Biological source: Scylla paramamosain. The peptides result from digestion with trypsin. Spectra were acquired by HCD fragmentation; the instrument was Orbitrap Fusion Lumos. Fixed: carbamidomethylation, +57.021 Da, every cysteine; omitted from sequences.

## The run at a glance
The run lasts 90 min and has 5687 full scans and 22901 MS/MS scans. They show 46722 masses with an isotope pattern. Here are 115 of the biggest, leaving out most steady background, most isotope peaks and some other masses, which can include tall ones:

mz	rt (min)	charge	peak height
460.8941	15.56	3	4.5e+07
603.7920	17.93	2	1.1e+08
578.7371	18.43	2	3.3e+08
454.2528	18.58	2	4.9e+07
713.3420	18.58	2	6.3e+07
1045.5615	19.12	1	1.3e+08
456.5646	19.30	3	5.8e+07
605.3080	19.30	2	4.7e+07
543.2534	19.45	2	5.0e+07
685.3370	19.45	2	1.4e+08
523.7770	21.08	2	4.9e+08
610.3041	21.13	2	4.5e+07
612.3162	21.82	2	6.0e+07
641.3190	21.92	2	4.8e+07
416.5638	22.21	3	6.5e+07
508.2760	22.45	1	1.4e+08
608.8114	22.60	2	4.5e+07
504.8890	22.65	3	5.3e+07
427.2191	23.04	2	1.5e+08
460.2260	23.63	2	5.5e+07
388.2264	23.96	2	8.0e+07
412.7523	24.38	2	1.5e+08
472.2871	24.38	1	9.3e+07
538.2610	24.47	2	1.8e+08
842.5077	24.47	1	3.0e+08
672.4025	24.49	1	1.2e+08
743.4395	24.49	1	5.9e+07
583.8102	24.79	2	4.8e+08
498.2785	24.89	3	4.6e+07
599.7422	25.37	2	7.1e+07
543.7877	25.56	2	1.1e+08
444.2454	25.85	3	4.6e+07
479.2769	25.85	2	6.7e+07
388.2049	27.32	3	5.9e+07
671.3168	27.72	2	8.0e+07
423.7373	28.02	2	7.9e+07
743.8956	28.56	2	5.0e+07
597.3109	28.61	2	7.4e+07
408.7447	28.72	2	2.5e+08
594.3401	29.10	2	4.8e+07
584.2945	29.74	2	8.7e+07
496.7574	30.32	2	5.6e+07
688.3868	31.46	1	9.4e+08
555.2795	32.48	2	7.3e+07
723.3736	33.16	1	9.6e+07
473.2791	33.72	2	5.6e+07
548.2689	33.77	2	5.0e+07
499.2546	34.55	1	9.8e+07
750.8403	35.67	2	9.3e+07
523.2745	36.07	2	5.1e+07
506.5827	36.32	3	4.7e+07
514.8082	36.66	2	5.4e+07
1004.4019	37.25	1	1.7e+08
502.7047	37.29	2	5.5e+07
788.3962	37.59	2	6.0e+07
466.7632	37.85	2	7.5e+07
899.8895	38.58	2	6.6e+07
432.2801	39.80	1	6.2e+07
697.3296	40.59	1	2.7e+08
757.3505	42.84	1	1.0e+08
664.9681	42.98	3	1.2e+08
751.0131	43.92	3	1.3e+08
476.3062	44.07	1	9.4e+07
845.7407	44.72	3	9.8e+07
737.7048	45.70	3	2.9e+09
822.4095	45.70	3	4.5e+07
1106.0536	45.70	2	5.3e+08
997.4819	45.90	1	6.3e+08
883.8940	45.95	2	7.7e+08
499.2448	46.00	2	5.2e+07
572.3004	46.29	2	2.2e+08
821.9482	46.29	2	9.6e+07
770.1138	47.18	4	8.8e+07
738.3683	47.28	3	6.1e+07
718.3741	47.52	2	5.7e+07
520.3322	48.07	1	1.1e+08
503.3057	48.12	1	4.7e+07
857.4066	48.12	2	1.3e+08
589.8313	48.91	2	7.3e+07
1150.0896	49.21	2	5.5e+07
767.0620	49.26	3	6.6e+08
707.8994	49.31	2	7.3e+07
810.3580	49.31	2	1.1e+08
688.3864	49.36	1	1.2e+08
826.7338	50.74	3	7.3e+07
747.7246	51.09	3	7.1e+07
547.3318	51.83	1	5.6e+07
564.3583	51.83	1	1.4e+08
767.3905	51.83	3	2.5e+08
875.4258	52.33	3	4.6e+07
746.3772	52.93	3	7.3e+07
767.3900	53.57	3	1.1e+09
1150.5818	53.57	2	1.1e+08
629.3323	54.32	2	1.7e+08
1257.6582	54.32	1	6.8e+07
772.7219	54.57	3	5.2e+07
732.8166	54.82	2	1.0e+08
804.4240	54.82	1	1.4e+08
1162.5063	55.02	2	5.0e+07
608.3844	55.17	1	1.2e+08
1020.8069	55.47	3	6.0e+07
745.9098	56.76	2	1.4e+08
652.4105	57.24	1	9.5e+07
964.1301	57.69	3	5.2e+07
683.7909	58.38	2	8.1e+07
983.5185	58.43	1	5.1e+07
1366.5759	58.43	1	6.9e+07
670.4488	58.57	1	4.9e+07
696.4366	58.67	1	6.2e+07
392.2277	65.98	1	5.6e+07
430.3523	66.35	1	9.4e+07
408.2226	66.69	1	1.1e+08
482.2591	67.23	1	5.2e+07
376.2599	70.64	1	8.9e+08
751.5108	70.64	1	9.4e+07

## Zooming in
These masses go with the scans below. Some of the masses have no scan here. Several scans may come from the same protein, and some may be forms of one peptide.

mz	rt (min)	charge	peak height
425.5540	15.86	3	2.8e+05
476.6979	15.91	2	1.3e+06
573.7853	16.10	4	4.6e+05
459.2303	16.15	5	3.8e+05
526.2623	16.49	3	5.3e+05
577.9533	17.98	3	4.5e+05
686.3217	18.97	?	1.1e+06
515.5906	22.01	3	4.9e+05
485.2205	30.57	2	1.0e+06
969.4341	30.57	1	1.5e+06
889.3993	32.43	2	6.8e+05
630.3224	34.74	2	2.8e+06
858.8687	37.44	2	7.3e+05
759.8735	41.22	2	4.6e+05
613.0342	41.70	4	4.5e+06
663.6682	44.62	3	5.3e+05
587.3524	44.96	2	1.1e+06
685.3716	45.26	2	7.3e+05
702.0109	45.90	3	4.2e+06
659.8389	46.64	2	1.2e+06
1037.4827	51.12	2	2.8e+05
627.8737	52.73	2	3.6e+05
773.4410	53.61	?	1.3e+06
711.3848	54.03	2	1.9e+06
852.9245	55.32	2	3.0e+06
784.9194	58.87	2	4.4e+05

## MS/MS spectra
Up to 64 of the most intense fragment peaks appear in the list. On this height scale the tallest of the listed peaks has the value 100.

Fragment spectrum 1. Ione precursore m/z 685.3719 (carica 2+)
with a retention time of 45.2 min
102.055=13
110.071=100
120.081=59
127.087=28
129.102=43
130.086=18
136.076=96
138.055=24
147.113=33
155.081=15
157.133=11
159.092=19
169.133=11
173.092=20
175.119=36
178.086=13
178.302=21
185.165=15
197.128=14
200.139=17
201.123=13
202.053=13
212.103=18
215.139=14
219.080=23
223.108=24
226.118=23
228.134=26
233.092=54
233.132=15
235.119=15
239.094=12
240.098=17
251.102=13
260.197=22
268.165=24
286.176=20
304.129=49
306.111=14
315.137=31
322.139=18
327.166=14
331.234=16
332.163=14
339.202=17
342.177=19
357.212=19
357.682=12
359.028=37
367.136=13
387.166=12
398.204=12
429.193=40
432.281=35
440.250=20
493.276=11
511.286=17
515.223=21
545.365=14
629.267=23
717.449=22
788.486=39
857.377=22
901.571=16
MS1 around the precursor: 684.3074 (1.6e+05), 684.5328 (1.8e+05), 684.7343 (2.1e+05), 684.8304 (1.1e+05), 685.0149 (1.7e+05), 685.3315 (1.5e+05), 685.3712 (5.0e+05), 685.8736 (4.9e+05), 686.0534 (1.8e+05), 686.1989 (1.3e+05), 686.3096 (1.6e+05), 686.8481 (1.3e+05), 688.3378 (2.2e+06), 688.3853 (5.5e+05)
Matches:
1) YSAM[Oxidation]IATAITALK, probability 99%
Source protein: Histone H1-like protein (D2DSM6)
What each peak is: 129.102 is y1-H2O; 130.086 is y1-NH3; 136.076 is immonium Y; 147.113 is y1; 223.108 is a2; 233.092 is b2-H2O; 251.102 is b2; 260.197 is y2; 268.165 is int IAT-H2O; 286.176 is int IAT; 304.129 is b3-H2O; 306.111 is int SAM[Oxidation]; 322.139 is b3; 331.234 is y3; 332.163 is int AM[Oxidation]I; 357.212 is int IATA; 432.281 is y4; 545.365 is y5; 717.449 is y7; 788.486 is y8; 901.571 is y9

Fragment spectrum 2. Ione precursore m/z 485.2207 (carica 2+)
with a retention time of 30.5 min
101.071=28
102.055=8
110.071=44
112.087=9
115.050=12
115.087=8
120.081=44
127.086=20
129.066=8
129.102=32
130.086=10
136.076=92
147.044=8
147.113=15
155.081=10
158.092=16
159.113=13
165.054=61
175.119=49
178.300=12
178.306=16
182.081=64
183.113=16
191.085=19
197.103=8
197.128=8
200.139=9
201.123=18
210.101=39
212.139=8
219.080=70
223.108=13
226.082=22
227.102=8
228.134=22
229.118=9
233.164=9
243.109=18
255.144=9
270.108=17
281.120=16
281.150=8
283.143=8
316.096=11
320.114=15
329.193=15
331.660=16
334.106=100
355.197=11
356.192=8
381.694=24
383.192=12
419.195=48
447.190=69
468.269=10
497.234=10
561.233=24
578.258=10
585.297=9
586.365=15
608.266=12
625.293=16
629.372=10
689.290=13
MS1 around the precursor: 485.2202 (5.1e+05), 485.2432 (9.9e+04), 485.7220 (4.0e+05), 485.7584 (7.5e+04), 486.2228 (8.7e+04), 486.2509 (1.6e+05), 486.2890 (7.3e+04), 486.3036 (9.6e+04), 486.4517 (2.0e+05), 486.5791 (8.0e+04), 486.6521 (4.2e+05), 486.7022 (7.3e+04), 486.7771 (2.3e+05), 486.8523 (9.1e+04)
Matches:
1) M[Oxidation]ADINQVY, probability 99%
Source protein: Proteasome subunit alpha type (O3P69_001836, A0AAW0V037)
What each peak is: 101.071 is immonium Q; 136.076 is immonium Y; 155.081 is b2-CH4SO; 182.081 is y1; 191.085 is a2; 219.080 is b2; 270.108 is b3-CH4SO; 281.150 is y2; 316.096 is b3-H2O; 334.106 is b3; 356.192 is int INQ; 383.192 is b4-CH4SO; 419.195 is a4; 447.190 is b4; 497.234 is b5-CH4SO; 561.233 is b5; 625.293 is b6-CH4SO; 689.290 is b6

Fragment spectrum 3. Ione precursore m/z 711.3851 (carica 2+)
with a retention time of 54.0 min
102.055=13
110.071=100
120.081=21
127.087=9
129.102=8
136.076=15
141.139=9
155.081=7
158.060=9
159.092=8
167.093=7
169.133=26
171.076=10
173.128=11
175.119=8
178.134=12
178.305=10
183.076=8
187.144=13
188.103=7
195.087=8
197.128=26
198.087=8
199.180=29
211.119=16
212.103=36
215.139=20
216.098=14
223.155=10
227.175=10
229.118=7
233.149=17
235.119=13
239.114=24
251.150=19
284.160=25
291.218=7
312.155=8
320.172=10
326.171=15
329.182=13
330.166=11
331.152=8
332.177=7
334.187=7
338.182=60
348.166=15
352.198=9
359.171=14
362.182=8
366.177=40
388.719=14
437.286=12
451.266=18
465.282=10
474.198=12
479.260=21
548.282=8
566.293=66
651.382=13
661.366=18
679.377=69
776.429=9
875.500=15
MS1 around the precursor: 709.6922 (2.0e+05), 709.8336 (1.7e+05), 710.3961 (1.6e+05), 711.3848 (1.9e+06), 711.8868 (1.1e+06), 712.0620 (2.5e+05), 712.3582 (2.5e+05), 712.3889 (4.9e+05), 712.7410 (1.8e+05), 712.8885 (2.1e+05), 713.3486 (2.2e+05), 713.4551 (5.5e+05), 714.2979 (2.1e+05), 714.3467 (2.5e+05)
Matches:
1) TVHLDLPVEANTL, probability 99%
Source protein: Platelet-derived growth factor (PDGF) family profile domain-containing protein (O3P69_008851, A0AAW0TPL3)
What each peak is: 102.055 is immonium E; 110.071 is immonium H; 169.133 is int PV-CO; 173.128 is a2; 188.103 is int NT-CO; 197.128 is int PV; 198.087 is int NT-H2O; 215.139 is y2-H2O; 216.098 is int NT; 223.155 is int HL-CO; 229.118 is int LD; 233.149 is y2; 251.150 is int HL; 320.172 is b3-H2O; 326.171 is int DLP; 329.182 is y3-H2O; 330.166 is y3-NH3; 338.182 is b3; 366.177 is int HLD; 388.719 is b7^2; 451.266 is b4; 479.260 is int HLDL; 548.282 is b5-H2O; 566.293 is b5; 651.382 is a6; 661.366 is b6-H2O; 679.377 is b6; 776.429 is b7; 875.500 is b8

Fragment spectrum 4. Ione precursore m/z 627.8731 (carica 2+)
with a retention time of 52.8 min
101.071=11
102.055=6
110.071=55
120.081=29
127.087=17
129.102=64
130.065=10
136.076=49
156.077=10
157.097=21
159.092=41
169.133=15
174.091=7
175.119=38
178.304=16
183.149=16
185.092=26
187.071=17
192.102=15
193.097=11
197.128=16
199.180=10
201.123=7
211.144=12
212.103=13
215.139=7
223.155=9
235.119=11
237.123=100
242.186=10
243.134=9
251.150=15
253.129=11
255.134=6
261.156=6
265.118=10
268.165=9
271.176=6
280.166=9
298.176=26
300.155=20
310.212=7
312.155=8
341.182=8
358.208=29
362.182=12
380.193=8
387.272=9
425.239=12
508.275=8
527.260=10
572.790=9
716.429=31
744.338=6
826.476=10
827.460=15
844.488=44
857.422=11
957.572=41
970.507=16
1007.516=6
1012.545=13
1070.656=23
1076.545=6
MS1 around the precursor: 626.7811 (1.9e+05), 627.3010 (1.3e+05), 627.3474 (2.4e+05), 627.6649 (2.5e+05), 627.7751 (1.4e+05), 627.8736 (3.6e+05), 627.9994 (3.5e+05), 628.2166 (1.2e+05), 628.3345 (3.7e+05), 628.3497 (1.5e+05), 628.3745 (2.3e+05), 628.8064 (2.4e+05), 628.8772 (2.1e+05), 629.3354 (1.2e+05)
Matches:
1) SPLLQSIEVLR, probability 99%
Source protein: Large ribosomal subunit protein bL19m (O3P69_020547, A0AAW0TPN0)
What each peak is: 101.071 is immonium Q; 102.055 is immonium E; 157.097 is a2; 175.119 is y1; 185.092 is b2; 271.176 is y2-NH3; 280.166 is b3-H2O; 298.176 is b3; 387.272 is y3; 716.429 is y6; 826.476 is y7-H2O; 827.460 is y7-NH3; 844.488 is y7; 957.572 is y8; 1070.656 is y9

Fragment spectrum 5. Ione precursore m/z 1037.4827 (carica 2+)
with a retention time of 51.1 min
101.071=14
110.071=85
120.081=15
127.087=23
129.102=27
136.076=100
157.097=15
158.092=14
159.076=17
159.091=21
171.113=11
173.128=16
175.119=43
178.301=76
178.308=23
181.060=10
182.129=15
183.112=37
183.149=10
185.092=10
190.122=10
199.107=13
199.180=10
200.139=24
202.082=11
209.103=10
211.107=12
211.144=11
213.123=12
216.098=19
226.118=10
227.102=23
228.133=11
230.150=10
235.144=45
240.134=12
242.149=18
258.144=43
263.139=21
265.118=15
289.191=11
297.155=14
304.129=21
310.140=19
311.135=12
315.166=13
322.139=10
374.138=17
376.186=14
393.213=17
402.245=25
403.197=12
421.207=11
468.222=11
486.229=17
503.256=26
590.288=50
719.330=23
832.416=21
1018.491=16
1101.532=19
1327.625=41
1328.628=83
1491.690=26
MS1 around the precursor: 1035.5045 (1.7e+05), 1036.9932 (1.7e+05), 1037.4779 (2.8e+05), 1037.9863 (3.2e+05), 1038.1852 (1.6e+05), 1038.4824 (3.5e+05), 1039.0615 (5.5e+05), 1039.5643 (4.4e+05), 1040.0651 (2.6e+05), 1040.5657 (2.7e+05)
Matches:
1) VYTGVYPEM[Oxidation]WIESPSGSR, probability 90%
Source protein: Alpha-2-macroglobulin (O3P69_017494, A0AAW0TWQ8)
What each peak is: 136.076 is immonium Y; 158.092 is y1-NH3; 159.091 is immonium W; 175.119 is y1; 235.144 is a2; 240.134 is int TGV-H2O; 258.144 is int TGV; 263.139 is b2; 304.129 is int YTG-H2O; 322.139 is int YTG; 374.138 is int PEM[Oxidation]; 393.213 is a4; 403.197 is b4-H2O; 421.207 is b4; 486.229 is y5-NH3; 503.256 is y5; 590.288 is y6; 719.330 is y7; 832.416 is y8; 1018.491 is y9; 1101.532 is y10-CH4SO; 1327.625 is y12-CH4SO

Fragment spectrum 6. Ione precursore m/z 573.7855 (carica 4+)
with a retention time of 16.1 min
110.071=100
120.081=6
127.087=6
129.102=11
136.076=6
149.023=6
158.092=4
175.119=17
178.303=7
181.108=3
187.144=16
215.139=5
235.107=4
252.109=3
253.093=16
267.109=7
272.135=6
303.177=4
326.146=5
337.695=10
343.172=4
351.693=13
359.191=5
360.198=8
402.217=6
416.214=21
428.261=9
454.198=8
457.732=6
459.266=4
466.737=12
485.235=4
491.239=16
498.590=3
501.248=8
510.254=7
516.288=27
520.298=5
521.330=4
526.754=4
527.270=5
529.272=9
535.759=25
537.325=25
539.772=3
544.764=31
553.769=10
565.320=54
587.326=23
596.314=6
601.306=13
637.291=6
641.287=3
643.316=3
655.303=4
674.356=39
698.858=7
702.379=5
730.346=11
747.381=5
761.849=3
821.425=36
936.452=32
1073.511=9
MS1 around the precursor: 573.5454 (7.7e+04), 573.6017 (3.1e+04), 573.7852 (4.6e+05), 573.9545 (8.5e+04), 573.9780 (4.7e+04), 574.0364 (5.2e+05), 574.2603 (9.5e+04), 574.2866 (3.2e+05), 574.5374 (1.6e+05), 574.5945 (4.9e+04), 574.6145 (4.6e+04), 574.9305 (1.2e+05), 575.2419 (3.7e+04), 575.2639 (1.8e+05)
Matches:
1) RLTGHHETSSIHDFSAGVANR, probability 99%
Source protein: Glutamine synthetase (O3P69_012085, A0AAW0TCJ6)
What each peak is: 110.071 is immonium H; 120.081 is immonium F; 127.087 is b2-NH3^2; 158.092 is y1-NH3; 175.119 is y1; 187.144 is int LT-CO; 215.139 is int LT; 235.107 is int FS; 253.093 is int HD; 267.109 is int HE; 272.135 is y2-NH3; 343.172 is y3-NH3; 351.693 is b6^2; 360.198 is y3; 416.214 is b7^2; 428.261 is b4; 457.732 is b8-H2O^2; 459.266 is y4; 466.737 is b8^2; 491.239 is b13^3; 501.248 is b9-H2O^2; 510.254 is b9^2; 516.288 is y5; 537.325 is a5; 544.764 is b10-H2O^2; 553.769 is b10^2; 565.320 is b5; 587.326 is y6; 601.306 is b11-H2O^2; 674.356 is y7; 702.379 is b6; 821.425 is y8; 936.452 is y9; 1073.511 is y10

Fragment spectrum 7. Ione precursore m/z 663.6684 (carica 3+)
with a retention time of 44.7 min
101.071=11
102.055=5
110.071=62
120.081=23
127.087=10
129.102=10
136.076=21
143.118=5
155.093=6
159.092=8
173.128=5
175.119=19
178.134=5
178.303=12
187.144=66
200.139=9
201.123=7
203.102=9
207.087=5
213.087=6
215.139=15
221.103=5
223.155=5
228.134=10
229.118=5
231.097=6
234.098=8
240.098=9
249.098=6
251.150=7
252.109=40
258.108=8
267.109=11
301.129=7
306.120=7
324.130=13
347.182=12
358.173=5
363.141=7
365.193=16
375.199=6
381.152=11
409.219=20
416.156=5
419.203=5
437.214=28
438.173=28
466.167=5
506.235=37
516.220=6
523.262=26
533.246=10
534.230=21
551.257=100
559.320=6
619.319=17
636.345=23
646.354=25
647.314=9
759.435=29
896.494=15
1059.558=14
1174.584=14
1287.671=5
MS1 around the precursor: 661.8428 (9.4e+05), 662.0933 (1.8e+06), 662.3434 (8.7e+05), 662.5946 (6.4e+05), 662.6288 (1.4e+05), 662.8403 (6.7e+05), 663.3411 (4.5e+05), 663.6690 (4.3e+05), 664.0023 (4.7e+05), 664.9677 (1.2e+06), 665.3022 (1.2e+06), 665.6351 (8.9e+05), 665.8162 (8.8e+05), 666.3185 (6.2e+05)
Matches:
1) TLTEQEIDYHLSAIAER, probability 99%
Source protein: Proteasome subunit alpha type (O3P69_001836, A0AAW0V037)
What each peak is: 101.071 is immonium Q; 102.055 is immonium E; 110.071 is immonium H; 136.076 is immonium Y; 175.119 is y1; 187.144 is a2; 215.139 is b2; 358.173 is y3-NH3; 375.199 is y3; 409.219 is int HLSA; 416.156 is int DYH; 559.320 is y5; 646.354 is y6; 759.435 is y7; 896.494 is y8; 1059.558 is y9; 1174.584 is y10; 1287.671 is y11

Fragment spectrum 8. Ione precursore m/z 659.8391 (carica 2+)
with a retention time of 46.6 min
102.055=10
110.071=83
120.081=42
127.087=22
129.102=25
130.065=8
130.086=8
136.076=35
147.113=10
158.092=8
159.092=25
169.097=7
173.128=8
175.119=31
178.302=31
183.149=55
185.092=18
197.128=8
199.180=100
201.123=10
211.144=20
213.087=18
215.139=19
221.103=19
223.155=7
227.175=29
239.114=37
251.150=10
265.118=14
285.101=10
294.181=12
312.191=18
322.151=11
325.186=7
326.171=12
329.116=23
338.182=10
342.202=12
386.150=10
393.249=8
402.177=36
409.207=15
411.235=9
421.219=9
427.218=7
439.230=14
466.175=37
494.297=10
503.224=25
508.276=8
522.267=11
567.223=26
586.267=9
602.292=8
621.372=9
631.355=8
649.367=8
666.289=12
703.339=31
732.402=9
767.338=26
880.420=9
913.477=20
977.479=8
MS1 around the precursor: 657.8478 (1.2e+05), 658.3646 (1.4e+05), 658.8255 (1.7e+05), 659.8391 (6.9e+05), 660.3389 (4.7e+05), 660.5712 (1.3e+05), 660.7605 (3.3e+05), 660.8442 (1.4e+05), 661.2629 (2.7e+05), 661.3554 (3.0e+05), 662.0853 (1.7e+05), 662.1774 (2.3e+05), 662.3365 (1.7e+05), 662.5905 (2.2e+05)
Matches:
1) LLDPITVTHM[Oxidation]Y, probability 99%
Source protein: Proteasome subunit alpha type (O3P69_001836, A0AAW0V037)
What each peak is: 110.071 is immonium H; 136.076 is immonium Y; 199.180 is a2; 227.175 is b2; 265.118 is y2-CH4SO; 294.181 is int PIT-H2O; 312.191 is int PIT; 326.171 is int LDP; 329.116 is y2; 338.182 is int VTH; 342.202 is b3; 386.150 is int THM[Oxidation]; 402.177 is y3-CH4SO; 427.218 is int DPIT; 439.230 is int TVTH; 466.175 is y3; 503.224 is y4-CH4SO; 567.223 is y4; 602.292 is y5-CH4SO; 649.367 is int PITVTH; 666.289 is y5; 703.339 is y6-CH4SO; 767.338 is y6; 880.420 is y7; 913.477 is y8-CH4SO; 977.479 is y8

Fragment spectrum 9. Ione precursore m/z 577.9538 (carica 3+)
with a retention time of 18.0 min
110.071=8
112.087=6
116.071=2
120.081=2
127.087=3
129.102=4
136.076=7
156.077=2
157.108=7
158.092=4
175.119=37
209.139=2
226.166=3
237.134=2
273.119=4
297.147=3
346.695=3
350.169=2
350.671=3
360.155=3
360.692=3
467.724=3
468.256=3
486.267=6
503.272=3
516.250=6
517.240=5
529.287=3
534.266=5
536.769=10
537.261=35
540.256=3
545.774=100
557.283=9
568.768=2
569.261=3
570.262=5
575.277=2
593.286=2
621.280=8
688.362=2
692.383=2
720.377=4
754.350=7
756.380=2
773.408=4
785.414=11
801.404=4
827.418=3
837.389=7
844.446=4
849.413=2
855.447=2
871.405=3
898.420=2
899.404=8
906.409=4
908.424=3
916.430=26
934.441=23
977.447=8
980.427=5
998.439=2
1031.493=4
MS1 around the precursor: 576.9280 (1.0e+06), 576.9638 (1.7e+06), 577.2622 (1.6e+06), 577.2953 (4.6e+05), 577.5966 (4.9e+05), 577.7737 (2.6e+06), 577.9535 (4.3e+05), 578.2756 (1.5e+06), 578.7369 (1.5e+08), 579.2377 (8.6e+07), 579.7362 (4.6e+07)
Matches:
1) REISPHYPLM[Oxidation]ESTR, probability 55%
2) another sequence or form, probability 45%
Source protein: Large ribosomal subunit protein bL19m (O3P69_020547, A0AAW0TPN0), if the peptide is right
What each peak is: 110.071 is immonium H; 112.087 is immonium R-NH3; 136.076 is immonium Y; 157.108 is y1-H2O; 158.092 is y1-NH3; 175.119 is y1; 360.692 is b6^2; 468.256 is b4-H2O; 486.267 is b4; 575.277 is y5-CH4SO; 688.362 is y6-CH4SO; 692.383 is a6; 720.377 is b6; 785.414 is y7-CH4SO; 849.413 is y7

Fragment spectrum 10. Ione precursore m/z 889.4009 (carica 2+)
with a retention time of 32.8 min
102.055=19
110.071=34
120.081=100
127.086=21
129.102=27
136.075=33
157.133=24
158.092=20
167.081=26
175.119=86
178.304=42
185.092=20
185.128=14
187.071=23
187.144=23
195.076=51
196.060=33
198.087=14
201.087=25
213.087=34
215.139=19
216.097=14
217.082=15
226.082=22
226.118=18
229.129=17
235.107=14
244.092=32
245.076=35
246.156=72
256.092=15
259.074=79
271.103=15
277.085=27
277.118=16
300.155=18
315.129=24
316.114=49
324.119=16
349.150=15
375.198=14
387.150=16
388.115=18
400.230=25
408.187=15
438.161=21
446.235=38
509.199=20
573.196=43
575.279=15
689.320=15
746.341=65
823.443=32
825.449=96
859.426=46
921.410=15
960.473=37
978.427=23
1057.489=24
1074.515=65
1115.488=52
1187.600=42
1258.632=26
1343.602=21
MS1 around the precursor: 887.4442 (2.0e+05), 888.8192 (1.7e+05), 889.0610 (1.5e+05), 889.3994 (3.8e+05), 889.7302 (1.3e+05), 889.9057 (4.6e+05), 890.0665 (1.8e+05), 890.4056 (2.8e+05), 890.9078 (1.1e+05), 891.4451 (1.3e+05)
Matches:
1) EM[Oxidation]ENALNTLGNEAEAR, probability 99%
Source protein: Uncharacterized protein (O3P69_017345, A0AAW0TVD5)
What each peak is: 102.055 is a1; 158.092 is y1-NH3; 175.119 is y1; 213.087 is b2-CH4SO; 229.129 is y2-NH3; 246.156 is y2; 259.074 is b2-H2O; 277.085 is b2; 315.129 is int ENA; 375.198 is y3; 388.115 is b3-H2O; 446.235 is y4; 573.196 is b5-H2O; 575.279 is y5; 689.320 is y6; 746.341 is y7; 859.426 is y8; 960.473 is y9; 1057.489 is y10-NH3; 1074.515 is y10; 1187.600 is y11; 1258.632 is y12

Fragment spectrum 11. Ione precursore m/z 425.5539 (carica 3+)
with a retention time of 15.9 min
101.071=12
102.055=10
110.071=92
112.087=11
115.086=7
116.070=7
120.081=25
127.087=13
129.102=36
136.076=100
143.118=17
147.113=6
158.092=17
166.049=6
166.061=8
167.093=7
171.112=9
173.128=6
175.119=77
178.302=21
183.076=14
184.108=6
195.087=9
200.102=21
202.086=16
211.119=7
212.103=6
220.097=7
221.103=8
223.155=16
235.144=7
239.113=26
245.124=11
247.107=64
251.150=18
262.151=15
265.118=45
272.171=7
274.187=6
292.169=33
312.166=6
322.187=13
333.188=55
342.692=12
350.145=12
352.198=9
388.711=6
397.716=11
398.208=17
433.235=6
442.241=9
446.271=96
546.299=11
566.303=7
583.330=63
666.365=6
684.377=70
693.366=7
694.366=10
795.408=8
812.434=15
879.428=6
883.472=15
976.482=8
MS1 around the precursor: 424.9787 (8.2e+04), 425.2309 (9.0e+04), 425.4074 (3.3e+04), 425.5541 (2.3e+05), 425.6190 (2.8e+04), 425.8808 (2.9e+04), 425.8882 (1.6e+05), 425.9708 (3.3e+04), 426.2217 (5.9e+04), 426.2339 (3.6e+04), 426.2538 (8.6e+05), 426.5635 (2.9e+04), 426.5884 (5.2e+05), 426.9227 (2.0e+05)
Matches:
1) EYVAQTHLASR, probability 99%
Source protein: Uncharacterized protein (O3P69_008869, A0AAW0TNY9)
What each peak is: 101.071 is immonium Q; 102.055 is a1; 110.071 is immonium H; 112.087 is immonium R-NH3; 136.076 is immonium Y; 143.118 is int VA-CO; 158.092 is y1-NH3; 171.112 is int VA; 175.119 is y1; 200.102 is int AQ; 211.119 is int TH-CO; 221.103 is int TH-H2O; 223.155 is int HL-CO; 239.113 is int TH; 245.124 is y2-NH3; 251.150 is int HL; 262.151 is y2; 265.118 is a2; 292.169 is y5^2; 322.187 is int HLA; 333.188 is y3; 342.692 is y6^2; 352.198 is int THL; 397.716 is y7-H2O^2; 398.208 is y7-NH3^2; 433.235 is y8-H2O^2; 442.241 is y8^2; 446.271 is y4; 566.303 is y5-NH3; 583.330 is y5; 666.365 is y6-H2O; 684.377 is y6; 795.408 is y7-NH3; 812.434 is y7; 883.472 is y8

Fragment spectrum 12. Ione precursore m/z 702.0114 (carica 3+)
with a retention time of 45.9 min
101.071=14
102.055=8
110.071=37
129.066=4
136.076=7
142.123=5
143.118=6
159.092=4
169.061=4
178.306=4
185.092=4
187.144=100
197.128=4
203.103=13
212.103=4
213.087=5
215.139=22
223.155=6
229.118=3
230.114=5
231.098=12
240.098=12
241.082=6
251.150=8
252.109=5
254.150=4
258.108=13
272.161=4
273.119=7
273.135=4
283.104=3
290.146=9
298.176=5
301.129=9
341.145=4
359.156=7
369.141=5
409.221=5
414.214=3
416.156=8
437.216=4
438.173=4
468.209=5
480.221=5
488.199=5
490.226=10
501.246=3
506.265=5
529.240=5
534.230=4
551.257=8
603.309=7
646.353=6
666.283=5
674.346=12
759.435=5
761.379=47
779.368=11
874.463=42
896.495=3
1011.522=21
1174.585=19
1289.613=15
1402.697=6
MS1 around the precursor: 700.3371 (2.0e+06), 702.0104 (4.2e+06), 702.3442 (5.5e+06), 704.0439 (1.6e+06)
Against scan 7, the neutral mass is about 115.03 Da heavier. Recurring here: scan 7's b2. Moved by the same mass: that scan's y1 to 290.146 (y2 here), y3 to 490.226 (y4 here), y5 to 674.346 (y6 here), y6 to 761.379 (y7 here), y7 to 874.463 (y8 here).
Matches:
1) TLTEQEIDYHLSAIAERD, probability 99%
Source protein: Proteasome subunit alpha type (O3P69_001836, A0AAW0V037)
What each peak is: 101.071 is immonium Q; 102.055 is immonium E; 110.071 is immonium H; 136.076 is immonium Y; 187.144 is a2; 197.128 is b2-H2O; 203.103 is int TE-CO; 213.087 is int TE-H2O; 215.139 is b2; 223.155 is int HL-CO; 229.118 is int ID; 230.114 is int EQ-CO; 231.098 is int TE; 240.098 is int EQ-H2O; 251.150 is int HL; 254.150 is int LSA-H2O; 258.108 is int EQ; 272.161 is int LSA; 273.119 is y2-NH3; 273.135 is int YH-CO; 290.146 is y2; 298.176 is b3-H2O; 301.129 is int YH; 341.145 is int TEQ-H2O; 359.156 is int TEQ; 409.221 is int HLSA; 414.214 is int YHL; 416.156 is int DYH; 488.199 is int TEQE; 490.226 is y4; 501.246 is int YHLS; 506.265 is y9^2; 529.240 is int IDYH; 603.309 is y5; 674.346 is y6; 761.379 is y7; 874.463 is y8; 1011.522 is y9; 1174.585 is y10; 1289.613 is y11; 1402.697 is y12

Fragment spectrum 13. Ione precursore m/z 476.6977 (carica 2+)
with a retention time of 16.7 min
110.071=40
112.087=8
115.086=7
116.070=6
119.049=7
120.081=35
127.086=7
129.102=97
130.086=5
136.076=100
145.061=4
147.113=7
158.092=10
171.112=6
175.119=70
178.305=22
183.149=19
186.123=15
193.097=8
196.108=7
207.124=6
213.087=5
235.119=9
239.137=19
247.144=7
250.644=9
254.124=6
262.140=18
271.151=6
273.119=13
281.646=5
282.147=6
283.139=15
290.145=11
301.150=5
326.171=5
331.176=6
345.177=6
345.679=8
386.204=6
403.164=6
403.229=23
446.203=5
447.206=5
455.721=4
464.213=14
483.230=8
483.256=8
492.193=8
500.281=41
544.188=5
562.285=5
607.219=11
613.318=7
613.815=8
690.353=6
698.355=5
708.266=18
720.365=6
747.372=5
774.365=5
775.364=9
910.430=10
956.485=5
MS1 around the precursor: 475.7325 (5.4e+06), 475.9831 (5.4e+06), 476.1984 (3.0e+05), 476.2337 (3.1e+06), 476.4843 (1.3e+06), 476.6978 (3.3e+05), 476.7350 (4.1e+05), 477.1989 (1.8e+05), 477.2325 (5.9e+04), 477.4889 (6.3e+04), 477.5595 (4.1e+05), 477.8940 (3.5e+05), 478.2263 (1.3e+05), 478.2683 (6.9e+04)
Matches:
1) FPTDDDDK, probability 90%
Source protein: Trypsin (P00761, Sus scrofa), a common contaminant
What each peak is: 120.081 is immonium F; 129.102 is y1-H2O; 130.086 is y1-NH3; 147.113 is y1; 262.140 is y2; 403.164 is y7^2; 492.193 is y4; 607.219 is y5; 708.266 is y6

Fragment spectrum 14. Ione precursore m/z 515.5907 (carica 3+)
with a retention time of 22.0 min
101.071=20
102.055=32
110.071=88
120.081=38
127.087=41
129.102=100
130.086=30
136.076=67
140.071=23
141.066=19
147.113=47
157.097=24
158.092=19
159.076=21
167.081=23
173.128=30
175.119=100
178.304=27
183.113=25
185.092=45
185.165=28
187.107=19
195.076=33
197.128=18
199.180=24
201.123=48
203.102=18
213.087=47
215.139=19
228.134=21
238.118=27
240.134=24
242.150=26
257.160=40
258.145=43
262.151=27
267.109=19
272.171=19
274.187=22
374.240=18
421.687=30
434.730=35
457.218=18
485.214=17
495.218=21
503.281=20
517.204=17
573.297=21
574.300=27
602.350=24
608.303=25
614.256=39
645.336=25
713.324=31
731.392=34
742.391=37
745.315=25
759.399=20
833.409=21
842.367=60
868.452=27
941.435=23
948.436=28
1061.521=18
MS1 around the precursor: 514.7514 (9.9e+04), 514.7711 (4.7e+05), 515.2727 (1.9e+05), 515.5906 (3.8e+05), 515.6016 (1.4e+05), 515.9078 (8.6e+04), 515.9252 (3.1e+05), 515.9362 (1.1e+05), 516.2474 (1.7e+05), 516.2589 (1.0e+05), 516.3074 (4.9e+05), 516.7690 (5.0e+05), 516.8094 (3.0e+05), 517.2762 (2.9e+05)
Matches:
1) ETVPSYHEVEVQK, probability 99%
Source protein: Platelet-derived growth factor (PDGF) family profile domain-containing protein (O3P69_008851, A0AAW0TPL3)
What each peak is: 101.071 is immonium Q; 102.055 is a1; 110.071 is immonium H; 129.102 is y1-H2O; 130.086 is y1-NH3; 136.076 is immonium Y; 147.113 is y1; 203.102 is a2; 213.087 is b2-H2O; 257.160 is y2-H2O; 258.145 is y2-NH3; 374.240 is y3; 434.730 is y7^2; 485.214 is int PSYH; 495.218 is int HEVE; 503.281 is y4; 517.204 is int SYHE; 602.350 is y5; 608.303 is y10^2; 614.256 is int PSYHE; 713.324 is int PSYHEV; 731.392 is y6; 868.452 is y7

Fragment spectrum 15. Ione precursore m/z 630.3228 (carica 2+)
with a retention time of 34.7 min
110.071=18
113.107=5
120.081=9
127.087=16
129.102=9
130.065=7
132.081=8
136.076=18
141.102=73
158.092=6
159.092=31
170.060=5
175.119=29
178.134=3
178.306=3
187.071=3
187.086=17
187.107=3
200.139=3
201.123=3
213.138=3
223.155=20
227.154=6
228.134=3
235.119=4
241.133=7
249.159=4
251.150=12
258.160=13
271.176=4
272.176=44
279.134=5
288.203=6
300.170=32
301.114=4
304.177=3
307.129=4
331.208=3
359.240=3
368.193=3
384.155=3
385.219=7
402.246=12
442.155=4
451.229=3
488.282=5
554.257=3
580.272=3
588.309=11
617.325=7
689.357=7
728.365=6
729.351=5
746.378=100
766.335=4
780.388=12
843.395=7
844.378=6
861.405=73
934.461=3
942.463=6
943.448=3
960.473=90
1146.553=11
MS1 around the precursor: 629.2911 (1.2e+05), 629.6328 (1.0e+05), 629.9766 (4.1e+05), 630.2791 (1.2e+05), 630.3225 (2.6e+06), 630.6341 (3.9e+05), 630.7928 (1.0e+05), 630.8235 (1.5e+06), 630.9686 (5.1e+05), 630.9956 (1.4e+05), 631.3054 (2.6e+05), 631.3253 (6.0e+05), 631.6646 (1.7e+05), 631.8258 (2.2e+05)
Matches:
1) IWVDGTGENLR, probability 99%
Source protein: Glutamine synthetase (O3P69_012085, A0AAW0TCJ6)
What each peak is: 158.092 is y1-NH3; 159.092 is immonium W; 175.119 is y1; 187.071 is int GE; 200.139 is int NL-CO; 228.134 is int NL; 271.176 is y2-NH3; 272.176 is a2; 288.203 is y2; 300.170 is b2; 301.114 is int GEN; 385.219 is y3-NH3; 402.246 is y3; 588.309 is y5; 689.357 is y6; 728.365 is y7-H2O; 729.351 is b7; 746.378 is y7; 843.395 is y8-H2O; 844.378 is y8-NH3; 861.405 is y8; 942.463 is y9-H2O; 943.448 is y9-NH3; 960.473 is y9; 1146.553 is y10

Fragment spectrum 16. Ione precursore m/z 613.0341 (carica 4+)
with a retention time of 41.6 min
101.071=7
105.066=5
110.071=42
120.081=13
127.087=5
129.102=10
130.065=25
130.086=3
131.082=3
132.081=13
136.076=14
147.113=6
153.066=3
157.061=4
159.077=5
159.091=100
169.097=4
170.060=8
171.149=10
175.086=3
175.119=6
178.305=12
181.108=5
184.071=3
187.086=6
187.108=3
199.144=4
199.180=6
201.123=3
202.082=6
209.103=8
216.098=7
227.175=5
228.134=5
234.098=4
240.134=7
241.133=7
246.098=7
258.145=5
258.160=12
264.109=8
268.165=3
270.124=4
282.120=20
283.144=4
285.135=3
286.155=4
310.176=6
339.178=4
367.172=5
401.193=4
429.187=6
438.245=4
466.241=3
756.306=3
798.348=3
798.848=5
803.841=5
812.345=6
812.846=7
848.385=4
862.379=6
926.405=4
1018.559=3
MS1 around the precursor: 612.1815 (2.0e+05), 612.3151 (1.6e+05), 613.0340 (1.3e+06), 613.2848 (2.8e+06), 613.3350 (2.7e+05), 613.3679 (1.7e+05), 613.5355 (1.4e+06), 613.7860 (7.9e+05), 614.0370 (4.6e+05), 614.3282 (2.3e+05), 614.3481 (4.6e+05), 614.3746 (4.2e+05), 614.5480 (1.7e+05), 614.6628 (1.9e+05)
Matches: no peptide assigned

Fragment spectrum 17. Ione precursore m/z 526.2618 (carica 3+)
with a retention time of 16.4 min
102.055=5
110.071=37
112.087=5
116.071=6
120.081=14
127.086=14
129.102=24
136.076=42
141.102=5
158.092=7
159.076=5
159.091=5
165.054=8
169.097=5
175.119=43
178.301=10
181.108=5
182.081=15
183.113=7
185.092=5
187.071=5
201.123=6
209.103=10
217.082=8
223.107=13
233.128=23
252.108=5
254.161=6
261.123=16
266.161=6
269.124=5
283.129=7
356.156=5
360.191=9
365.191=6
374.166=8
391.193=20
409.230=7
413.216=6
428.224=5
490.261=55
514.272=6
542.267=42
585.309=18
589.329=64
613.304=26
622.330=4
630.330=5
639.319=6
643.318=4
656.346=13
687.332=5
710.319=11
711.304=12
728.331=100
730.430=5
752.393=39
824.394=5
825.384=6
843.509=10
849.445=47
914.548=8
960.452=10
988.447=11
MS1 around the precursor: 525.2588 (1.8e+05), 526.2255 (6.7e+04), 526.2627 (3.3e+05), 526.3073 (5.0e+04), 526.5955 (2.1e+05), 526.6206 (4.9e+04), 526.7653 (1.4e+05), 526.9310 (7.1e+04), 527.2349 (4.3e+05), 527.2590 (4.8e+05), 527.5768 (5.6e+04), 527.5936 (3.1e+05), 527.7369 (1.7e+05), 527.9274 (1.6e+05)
Matches:
1) RPSSNADPYVVSER, probability 99%
Source protein: Glutamine synthetase (O3P69_012085, A0AAW0TCJ6)
What each peak is: 102.055 is immonium E; 112.087 is immonium R-NH3; 136.076 is immonium Y; 158.092 is y1-NH3; 159.076 is int AD-CO; 175.119 is y1; 185.092 is int PS; 187.071 is int AD; 217.082 is int SE; 233.128 is int PY-CO; 254.161 is b2; 261.123 is int PY; 356.156 is b7-NH3^2; 360.191 is int PYV; 374.166 is y3-NH3; 391.193 is y3; 428.224 is b4; 490.261 is y4; 514.272 is a5; 542.267 is b5; 585.309 is a6; 589.329 is y5; 613.304 is b6; 710.319 is b7-H2O; 711.304 is b7-NH3; 728.331 is b7; 752.393 is y6; 825.384 is b8; 849.445 is y7; 960.452 is a9; 988.447 is b9

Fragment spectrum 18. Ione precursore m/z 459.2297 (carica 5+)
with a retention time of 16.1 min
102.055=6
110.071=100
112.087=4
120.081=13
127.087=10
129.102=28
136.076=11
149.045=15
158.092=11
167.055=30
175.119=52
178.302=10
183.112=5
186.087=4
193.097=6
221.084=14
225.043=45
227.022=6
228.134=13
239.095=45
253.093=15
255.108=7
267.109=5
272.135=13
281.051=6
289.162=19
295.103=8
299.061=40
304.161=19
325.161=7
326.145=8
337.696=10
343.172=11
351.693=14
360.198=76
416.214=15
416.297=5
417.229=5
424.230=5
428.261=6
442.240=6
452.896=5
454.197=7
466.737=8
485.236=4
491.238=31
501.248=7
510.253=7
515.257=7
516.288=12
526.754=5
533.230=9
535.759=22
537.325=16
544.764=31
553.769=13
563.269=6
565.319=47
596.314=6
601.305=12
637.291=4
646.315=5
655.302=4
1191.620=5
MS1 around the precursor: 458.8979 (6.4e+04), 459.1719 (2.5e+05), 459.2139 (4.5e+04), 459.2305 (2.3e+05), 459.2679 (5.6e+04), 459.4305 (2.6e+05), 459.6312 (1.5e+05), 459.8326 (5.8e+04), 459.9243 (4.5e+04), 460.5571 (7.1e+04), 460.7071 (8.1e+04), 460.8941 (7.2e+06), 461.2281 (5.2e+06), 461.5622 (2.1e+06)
The same neutral mass as scan 6, in a different charge state and at about the same time. Shared peaks include that scan's b7^2, b8^2, b9^2, b10^2, b13^3, y1, y3 and y5.
Matches:
1) RLTGHHETSSIHDFSAGVANR, probability 99%
Source protein: Glutamine synthetase (O3P69_012085, A0AAW0TCJ6)
What each peak is: 102.055 is immonium E; 110.071 is immonium H; 112.087 is immonium R-NH3; 120.081 is immonium F; 127.087 is b2-NH3^2; 158.092 is y1-NH3; 175.119 is y1; 186.087 is int AN; 228.134 is int AGV; 253.093 is int HD; 267.109 is int HE; 272.135 is y2-NH3; 289.162 is y2; 343.172 is y3-NH3; 351.693 is b6^2; 360.198 is y3; 416.214 is b7^2; 428.261 is b4; 442.240 is y4-NH3; 452.896 is b12^3; 466.737 is b8^2; 491.238 is b13^3; 501.248 is b9-H2O^2; 510.253 is b9^2; 516.288 is y5; 537.325 is a5; 544.764 is b10-H2O^2; 553.769 is b10^2; 565.319 is b5; 601.305 is b11-H2O^2

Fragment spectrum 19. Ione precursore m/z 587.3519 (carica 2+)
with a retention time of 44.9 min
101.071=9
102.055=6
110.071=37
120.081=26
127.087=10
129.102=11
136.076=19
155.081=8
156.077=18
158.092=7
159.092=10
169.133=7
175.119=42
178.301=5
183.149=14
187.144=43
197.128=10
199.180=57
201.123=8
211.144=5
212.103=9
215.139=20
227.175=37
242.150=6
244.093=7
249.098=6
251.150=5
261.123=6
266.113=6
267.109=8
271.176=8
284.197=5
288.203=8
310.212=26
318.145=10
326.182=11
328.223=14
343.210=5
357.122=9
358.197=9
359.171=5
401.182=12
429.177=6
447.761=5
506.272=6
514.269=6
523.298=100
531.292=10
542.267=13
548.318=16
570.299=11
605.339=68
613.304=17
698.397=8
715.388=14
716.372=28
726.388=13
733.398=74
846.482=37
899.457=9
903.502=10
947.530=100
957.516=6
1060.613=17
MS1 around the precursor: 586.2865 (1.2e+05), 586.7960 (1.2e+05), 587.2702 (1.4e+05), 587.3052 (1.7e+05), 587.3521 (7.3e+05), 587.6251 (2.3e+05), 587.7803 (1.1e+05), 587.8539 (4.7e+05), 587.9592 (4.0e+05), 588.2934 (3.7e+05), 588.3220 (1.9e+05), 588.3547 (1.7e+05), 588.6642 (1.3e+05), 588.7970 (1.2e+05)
Matches:
1) ILTIQGPYLR, probability 99%
Source protein: Alpha-2-macroglobulin (O3P69_017494, A0AAW0TWQ8)
What each peak is: 101.071 is immonium Q; 127.087 is int GP-CO; 136.076 is immonium Y; 155.081 is int GP; 158.092 is y1-NH3; 175.119 is y1; 187.144 is int LT-CO; 197.128 is int LT-H2O; 199.180 is a2; 215.139 is int LT; 227.175 is b2; 242.150 is int IQ; 261.123 is int PY; 271.176 is y2-NH3; 288.203 is y2; 310.212 is b3-H2O; 318.145 is int GPY; 328.223 is b3; 531.292 is y4-NH3; 548.318 is y4; 605.339 is y5; 716.372 is y6-NH3; 733.398 is y6; 846.482 is y7; 947.530 is y8; 1060.613 is y9

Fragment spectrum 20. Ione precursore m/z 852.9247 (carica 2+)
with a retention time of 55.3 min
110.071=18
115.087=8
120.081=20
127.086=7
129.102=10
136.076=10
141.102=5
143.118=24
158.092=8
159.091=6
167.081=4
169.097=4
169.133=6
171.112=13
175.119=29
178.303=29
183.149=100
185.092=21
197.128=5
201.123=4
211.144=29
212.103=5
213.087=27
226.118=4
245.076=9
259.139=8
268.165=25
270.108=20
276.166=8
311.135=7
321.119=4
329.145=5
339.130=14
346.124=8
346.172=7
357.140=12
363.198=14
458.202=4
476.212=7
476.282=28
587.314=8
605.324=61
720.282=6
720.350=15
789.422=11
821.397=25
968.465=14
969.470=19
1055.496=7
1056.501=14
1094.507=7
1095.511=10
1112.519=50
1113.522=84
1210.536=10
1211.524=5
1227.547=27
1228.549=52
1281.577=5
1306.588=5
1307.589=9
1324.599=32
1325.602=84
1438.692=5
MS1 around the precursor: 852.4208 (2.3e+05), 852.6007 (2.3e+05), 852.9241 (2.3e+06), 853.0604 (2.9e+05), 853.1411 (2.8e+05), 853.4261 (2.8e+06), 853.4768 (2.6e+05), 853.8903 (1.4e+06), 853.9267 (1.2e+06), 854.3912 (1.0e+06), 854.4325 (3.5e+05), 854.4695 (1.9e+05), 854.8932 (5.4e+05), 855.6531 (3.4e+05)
Matches:
1) GIPLPDGSFTDELSTR, probability 99%
Source protein: Platelet-derived growth factor (PDGF) family profile domain-containing protein (O3P69_008851, A0AAW0TPL3)
What each peak is: 120.081 is immonium F; 143.118 is a2; 158.092 is y1-NH3; 171.112 is b2; 175.119 is y1; 183.149 is int IP-CO; 185.092 is int PD-CO; 201.123 is int LS; 211.144 is int IP; 213.087 is int PD; 245.076 is int DE; 259.139 is y2-NH3; 268.165 is b3; 270.108 is int PDG; 276.166 is y2; 346.124 is int TDE; 346.172 is y3-NH3; 357.140 is int PDGS; 363.198 is y3; 476.282 is y4; 587.314 is y5-H2O; 605.324 is y5; 720.350 is y6; 821.397 is y7; 968.465 is y8; 1055.496 is y9; 1094.507 is y10-H2O; 1095.511 is y10-H2O isotope; 1112.519 is y10; 1227.547 is y11; 1306.588 is y12-H2O; 1324.599 is y12

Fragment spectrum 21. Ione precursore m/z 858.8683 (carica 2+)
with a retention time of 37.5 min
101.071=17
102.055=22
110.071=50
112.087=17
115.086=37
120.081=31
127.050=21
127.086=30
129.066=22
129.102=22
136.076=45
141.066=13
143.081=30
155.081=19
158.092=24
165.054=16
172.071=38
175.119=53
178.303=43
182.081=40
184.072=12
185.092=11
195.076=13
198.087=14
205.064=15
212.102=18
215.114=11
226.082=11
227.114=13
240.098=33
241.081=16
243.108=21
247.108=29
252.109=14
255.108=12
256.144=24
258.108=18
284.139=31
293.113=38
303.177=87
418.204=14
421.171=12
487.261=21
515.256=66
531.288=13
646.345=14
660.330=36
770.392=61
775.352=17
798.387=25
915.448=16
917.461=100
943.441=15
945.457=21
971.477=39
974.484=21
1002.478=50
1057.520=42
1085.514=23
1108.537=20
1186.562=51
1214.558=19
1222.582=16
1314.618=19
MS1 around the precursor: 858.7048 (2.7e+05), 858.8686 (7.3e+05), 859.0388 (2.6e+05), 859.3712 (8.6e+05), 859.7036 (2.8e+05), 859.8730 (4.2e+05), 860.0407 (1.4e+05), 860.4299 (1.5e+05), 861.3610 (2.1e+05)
Matches:
1) AAESRPWFGM[Oxidation]EQEY, probability 90%
Source protein: Glutamine synthetase (O3P69_012085, A0AAW0TCJ6)
What each peak is: 101.071 is immonium Q; 102.055 is immonium E; 112.087 is immonium R-NH3; 115.086 is a2; 120.081 is immonium F; 136.076 is immonium Y; 143.081 is b2; 182.081 is y1; 293.113 is y2-H2O; 421.171 is y3-H2O; 487.261 is a5; 515.256 is b5; 770.392 is a7; 798.387 is b7; 917.461 is a8; 945.457 is b8; 974.484 is a9; 1002.478 is b9; 1085.514 is b10-CH4SO; 1214.558 is b11-CH4SO

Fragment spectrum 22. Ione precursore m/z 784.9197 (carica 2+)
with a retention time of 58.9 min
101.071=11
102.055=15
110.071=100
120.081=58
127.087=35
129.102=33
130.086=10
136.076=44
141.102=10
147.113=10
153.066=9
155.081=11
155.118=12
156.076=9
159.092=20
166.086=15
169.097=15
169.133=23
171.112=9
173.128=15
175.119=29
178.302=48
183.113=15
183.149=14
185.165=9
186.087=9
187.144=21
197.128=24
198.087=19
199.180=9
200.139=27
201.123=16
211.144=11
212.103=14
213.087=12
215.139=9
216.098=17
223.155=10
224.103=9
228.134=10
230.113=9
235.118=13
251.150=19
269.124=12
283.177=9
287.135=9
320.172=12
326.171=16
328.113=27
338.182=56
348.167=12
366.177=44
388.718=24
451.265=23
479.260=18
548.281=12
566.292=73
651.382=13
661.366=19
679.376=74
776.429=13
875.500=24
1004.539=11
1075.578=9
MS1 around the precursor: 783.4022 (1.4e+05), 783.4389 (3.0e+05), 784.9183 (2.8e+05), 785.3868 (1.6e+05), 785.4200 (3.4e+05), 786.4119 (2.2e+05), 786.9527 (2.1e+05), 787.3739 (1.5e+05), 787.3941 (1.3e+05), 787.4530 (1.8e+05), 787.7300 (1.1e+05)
Compared with scan 3, the neutral mass is about 147.07 Da heavier. Shared peaks include scan 3's b3, b4, b5, b6, b7, b7^2 and b8.
Matches:
1) TVHLDLPVEANTLF, probability 99%
Source protein: Platelet-derived growth factor (PDGF) family profile domain-containing protein (O3P69_008851, A0AAW0TPL3)
What each peak is: 102.055 is immonium E; 110.071 is immonium H; 120.081 is immonium F; 166.086 is y1; 169.133 is int PV-CO; 173.128 is a2; 183.113 is b2-H2O; 183.149 is int LP-CO; 186.087 is int AN; 187.144 is int TL-CO; 197.128 is int PV; 198.087 is int NT-H2O; 201.123 is b2; 211.144 is int LP; 215.139 is int TL; 216.098 is int NT; 223.155 is int HL-CO; 251.150 is int HL; 269.124 is int ANT-H2O; 287.135 is int ANT; 320.172 is b3-H2O; 326.171 is int DLP; 338.182 is b3; 366.177 is int HLD; 388.718 is b7^2; 451.265 is b4; 479.260 is int HLDL; 548.281 is b5-H2O; 566.292 is b5; 651.382 is a6; 661.366 is b6-H2O; 679.376 is b6; 776.429 is b7; 875.500 is b8; 1004.539 is b9; 1075.578 is b10

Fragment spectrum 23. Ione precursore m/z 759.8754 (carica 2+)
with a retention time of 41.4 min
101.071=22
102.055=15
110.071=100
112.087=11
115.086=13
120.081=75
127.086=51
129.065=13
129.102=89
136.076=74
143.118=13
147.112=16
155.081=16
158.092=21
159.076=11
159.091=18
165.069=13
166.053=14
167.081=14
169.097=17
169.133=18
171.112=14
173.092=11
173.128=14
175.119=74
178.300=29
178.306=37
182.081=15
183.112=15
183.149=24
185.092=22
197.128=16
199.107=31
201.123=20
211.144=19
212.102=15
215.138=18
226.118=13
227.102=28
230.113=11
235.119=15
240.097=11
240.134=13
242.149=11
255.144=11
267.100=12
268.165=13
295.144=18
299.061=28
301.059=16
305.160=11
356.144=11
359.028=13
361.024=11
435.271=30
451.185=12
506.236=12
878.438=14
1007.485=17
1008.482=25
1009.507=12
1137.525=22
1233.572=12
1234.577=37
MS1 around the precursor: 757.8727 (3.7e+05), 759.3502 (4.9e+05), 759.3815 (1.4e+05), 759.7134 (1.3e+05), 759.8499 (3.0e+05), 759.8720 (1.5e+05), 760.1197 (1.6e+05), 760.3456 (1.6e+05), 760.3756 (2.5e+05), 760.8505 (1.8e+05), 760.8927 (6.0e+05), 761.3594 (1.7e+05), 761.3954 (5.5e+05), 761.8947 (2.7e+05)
Matches:
1) ATIPEEEQADIFR, probability 90%
Source protein: Large ribosomal subunit protein bL19m (O3P69_020547, A0AAW0TPN0)
What each peak is: 101.071 is immonium Q; 102.055 is immonium E; 112.087 is immonium R-NH3; 120.081 is immonium F; 155.081 is b2-H2O; 158.092 is y1-NH3; 173.092 is b2; 175.119 is y1; 268.165 is b3-H2O; 305.160 is y2-NH3; 356.144 is int PEE; 435.271 is y3; 878.438 is y7; 1007.485 is y8; 1233.572 is y10

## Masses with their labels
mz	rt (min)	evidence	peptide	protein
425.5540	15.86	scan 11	EYVAQTHLASR	Uncharacterized protein (A0AAW0TNY9)
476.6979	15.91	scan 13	FPTDDDDK	Trypsin (P00761) of Sus scrofa, a contaminant
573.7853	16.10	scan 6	RLTGHHETSSIHDFSAGVANR	Glutamine synthetase (A0AAW0TCJ6)
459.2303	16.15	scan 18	RLTGHHETSSIHDFSAGVANR	Glutamine synthetase (A0AAW0TCJ6)
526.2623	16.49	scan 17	RPSSNADPYVVSER	Glutamine synthetase (A0AAW0TCJ6)
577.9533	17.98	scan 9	REISPHYPLM[Oxidation]ESTR (uncertain)	Large ribosomal subunit protein bL19m (A0AAW0TPN0), if the peptide is right
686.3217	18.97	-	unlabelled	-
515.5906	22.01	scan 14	ETVPSYHEVEVQK	Platelet-derived growth factor (PDGF) family profile domain-containing protein (A0AAW0TPL3)
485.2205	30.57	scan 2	M[Oxidation]ADINQVY	Proteasome subunit alpha type (A0AAW0V037)
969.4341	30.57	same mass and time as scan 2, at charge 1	M[Oxidation]ADINQVY	Proteasome subunit alpha type (A0AAW0V037)
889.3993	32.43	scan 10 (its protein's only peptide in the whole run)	EM[Oxidation]ENALNTLGNEAEAR	Uncharacterized protein (A0AAW0TVD5) (rests on one peptide)
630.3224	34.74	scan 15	IWVDGTGENLR	Glutamine synthetase (A0AAW0TCJ6)
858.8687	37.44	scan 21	AAESRPWFGM[Oxidation]EQEY	Glutamine synthetase (A0AAW0TCJ6)
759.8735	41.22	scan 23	ATIPEEEQADIFR	Large ribosomal subunit protein bL19m (A0AAW0TPN0)
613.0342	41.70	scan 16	unlabelled	-
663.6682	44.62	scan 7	TLTEQEIDYHLSAIAER	Proteasome subunit alpha type (A0AAW0V037)
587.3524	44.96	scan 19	ILTIQGPYLR	Alpha-2-macroglobulin (A0AAW0TWQ8)
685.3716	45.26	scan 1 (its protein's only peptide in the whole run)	YSAM[Oxidation]IATAITALK	Histone H1-like protein (D2DSM6) (rests on one peptide)
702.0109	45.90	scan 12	TLTEQEIDYHLSAIAERD	Proteasome subunit alpha type (A0AAW0V037)
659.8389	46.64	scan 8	LLDPITVTHM[Oxidation]Y	Proteasome subunit alpha type (A0AAW0V037)
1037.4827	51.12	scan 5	VYTGVYPEM[Oxidation]WIESPSGSR	Alpha-2-macroglobulin (A0AAW0TWQ8)
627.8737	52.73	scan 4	SPLLQSIEVLR	Large ribosomal subunit protein bL19m (A0AAW0TPN0)
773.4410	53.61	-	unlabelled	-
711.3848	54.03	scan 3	TVHLDLPVEANTL	Platelet-derived growth factor (PDGF) family profile domain-containing protein (A0AAW0TPL3)
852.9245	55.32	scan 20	GIPLPDGSFTDELSTR	Platelet-derived growth factor (PDGF) family profile domain-containing protein (A0AAW0TPL3)
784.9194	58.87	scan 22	TVHLDLPVEANTLF	Platelet-derived growth factor (PDGF) family profile domain-containing protein (A0AAW0TPL3)

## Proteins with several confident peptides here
- Scans 2, 7, 8 and 12: 4 peptides of Proteasome subunit alpha type (O3P69_001836, A0AAW0V037). These scans cover residues 60-70, 118-125 and 229-246 of its 246 residues.
- Scans 3, 14, 20 and 22: 4 peptides of Platelet-derived growth factor (PDGF) family profile domain-containing protein (O3P69_008851, A0AAW0TPL3). These scans cover residues 72-87, 106-119 and 175-187 of its 265 residues.
- Scans 4 and 23: 2 peptides of Large ribosomal subunit protein bL19m (O3P69_020547, A0AAW0TPN0). These scans cover residues 158-168 and 262-274 of its 300 residues. Scan 9 may belong here too.
- Scans 5 and 19: 2 peptides of Alpha-2-macroglobulin (O3P69_017494, A0AAW0TWQ8). These scans cover residues 150-177 of its 1537 residues.
- Scans 6, 15, 17, 18 and 21: 4 peptides of Glutamine synthetase (O3P69_012085, A0AAW0TCJ6). These scans cover residues 171-181, 264-277, 439-459 and 481-494 of its 504 residues.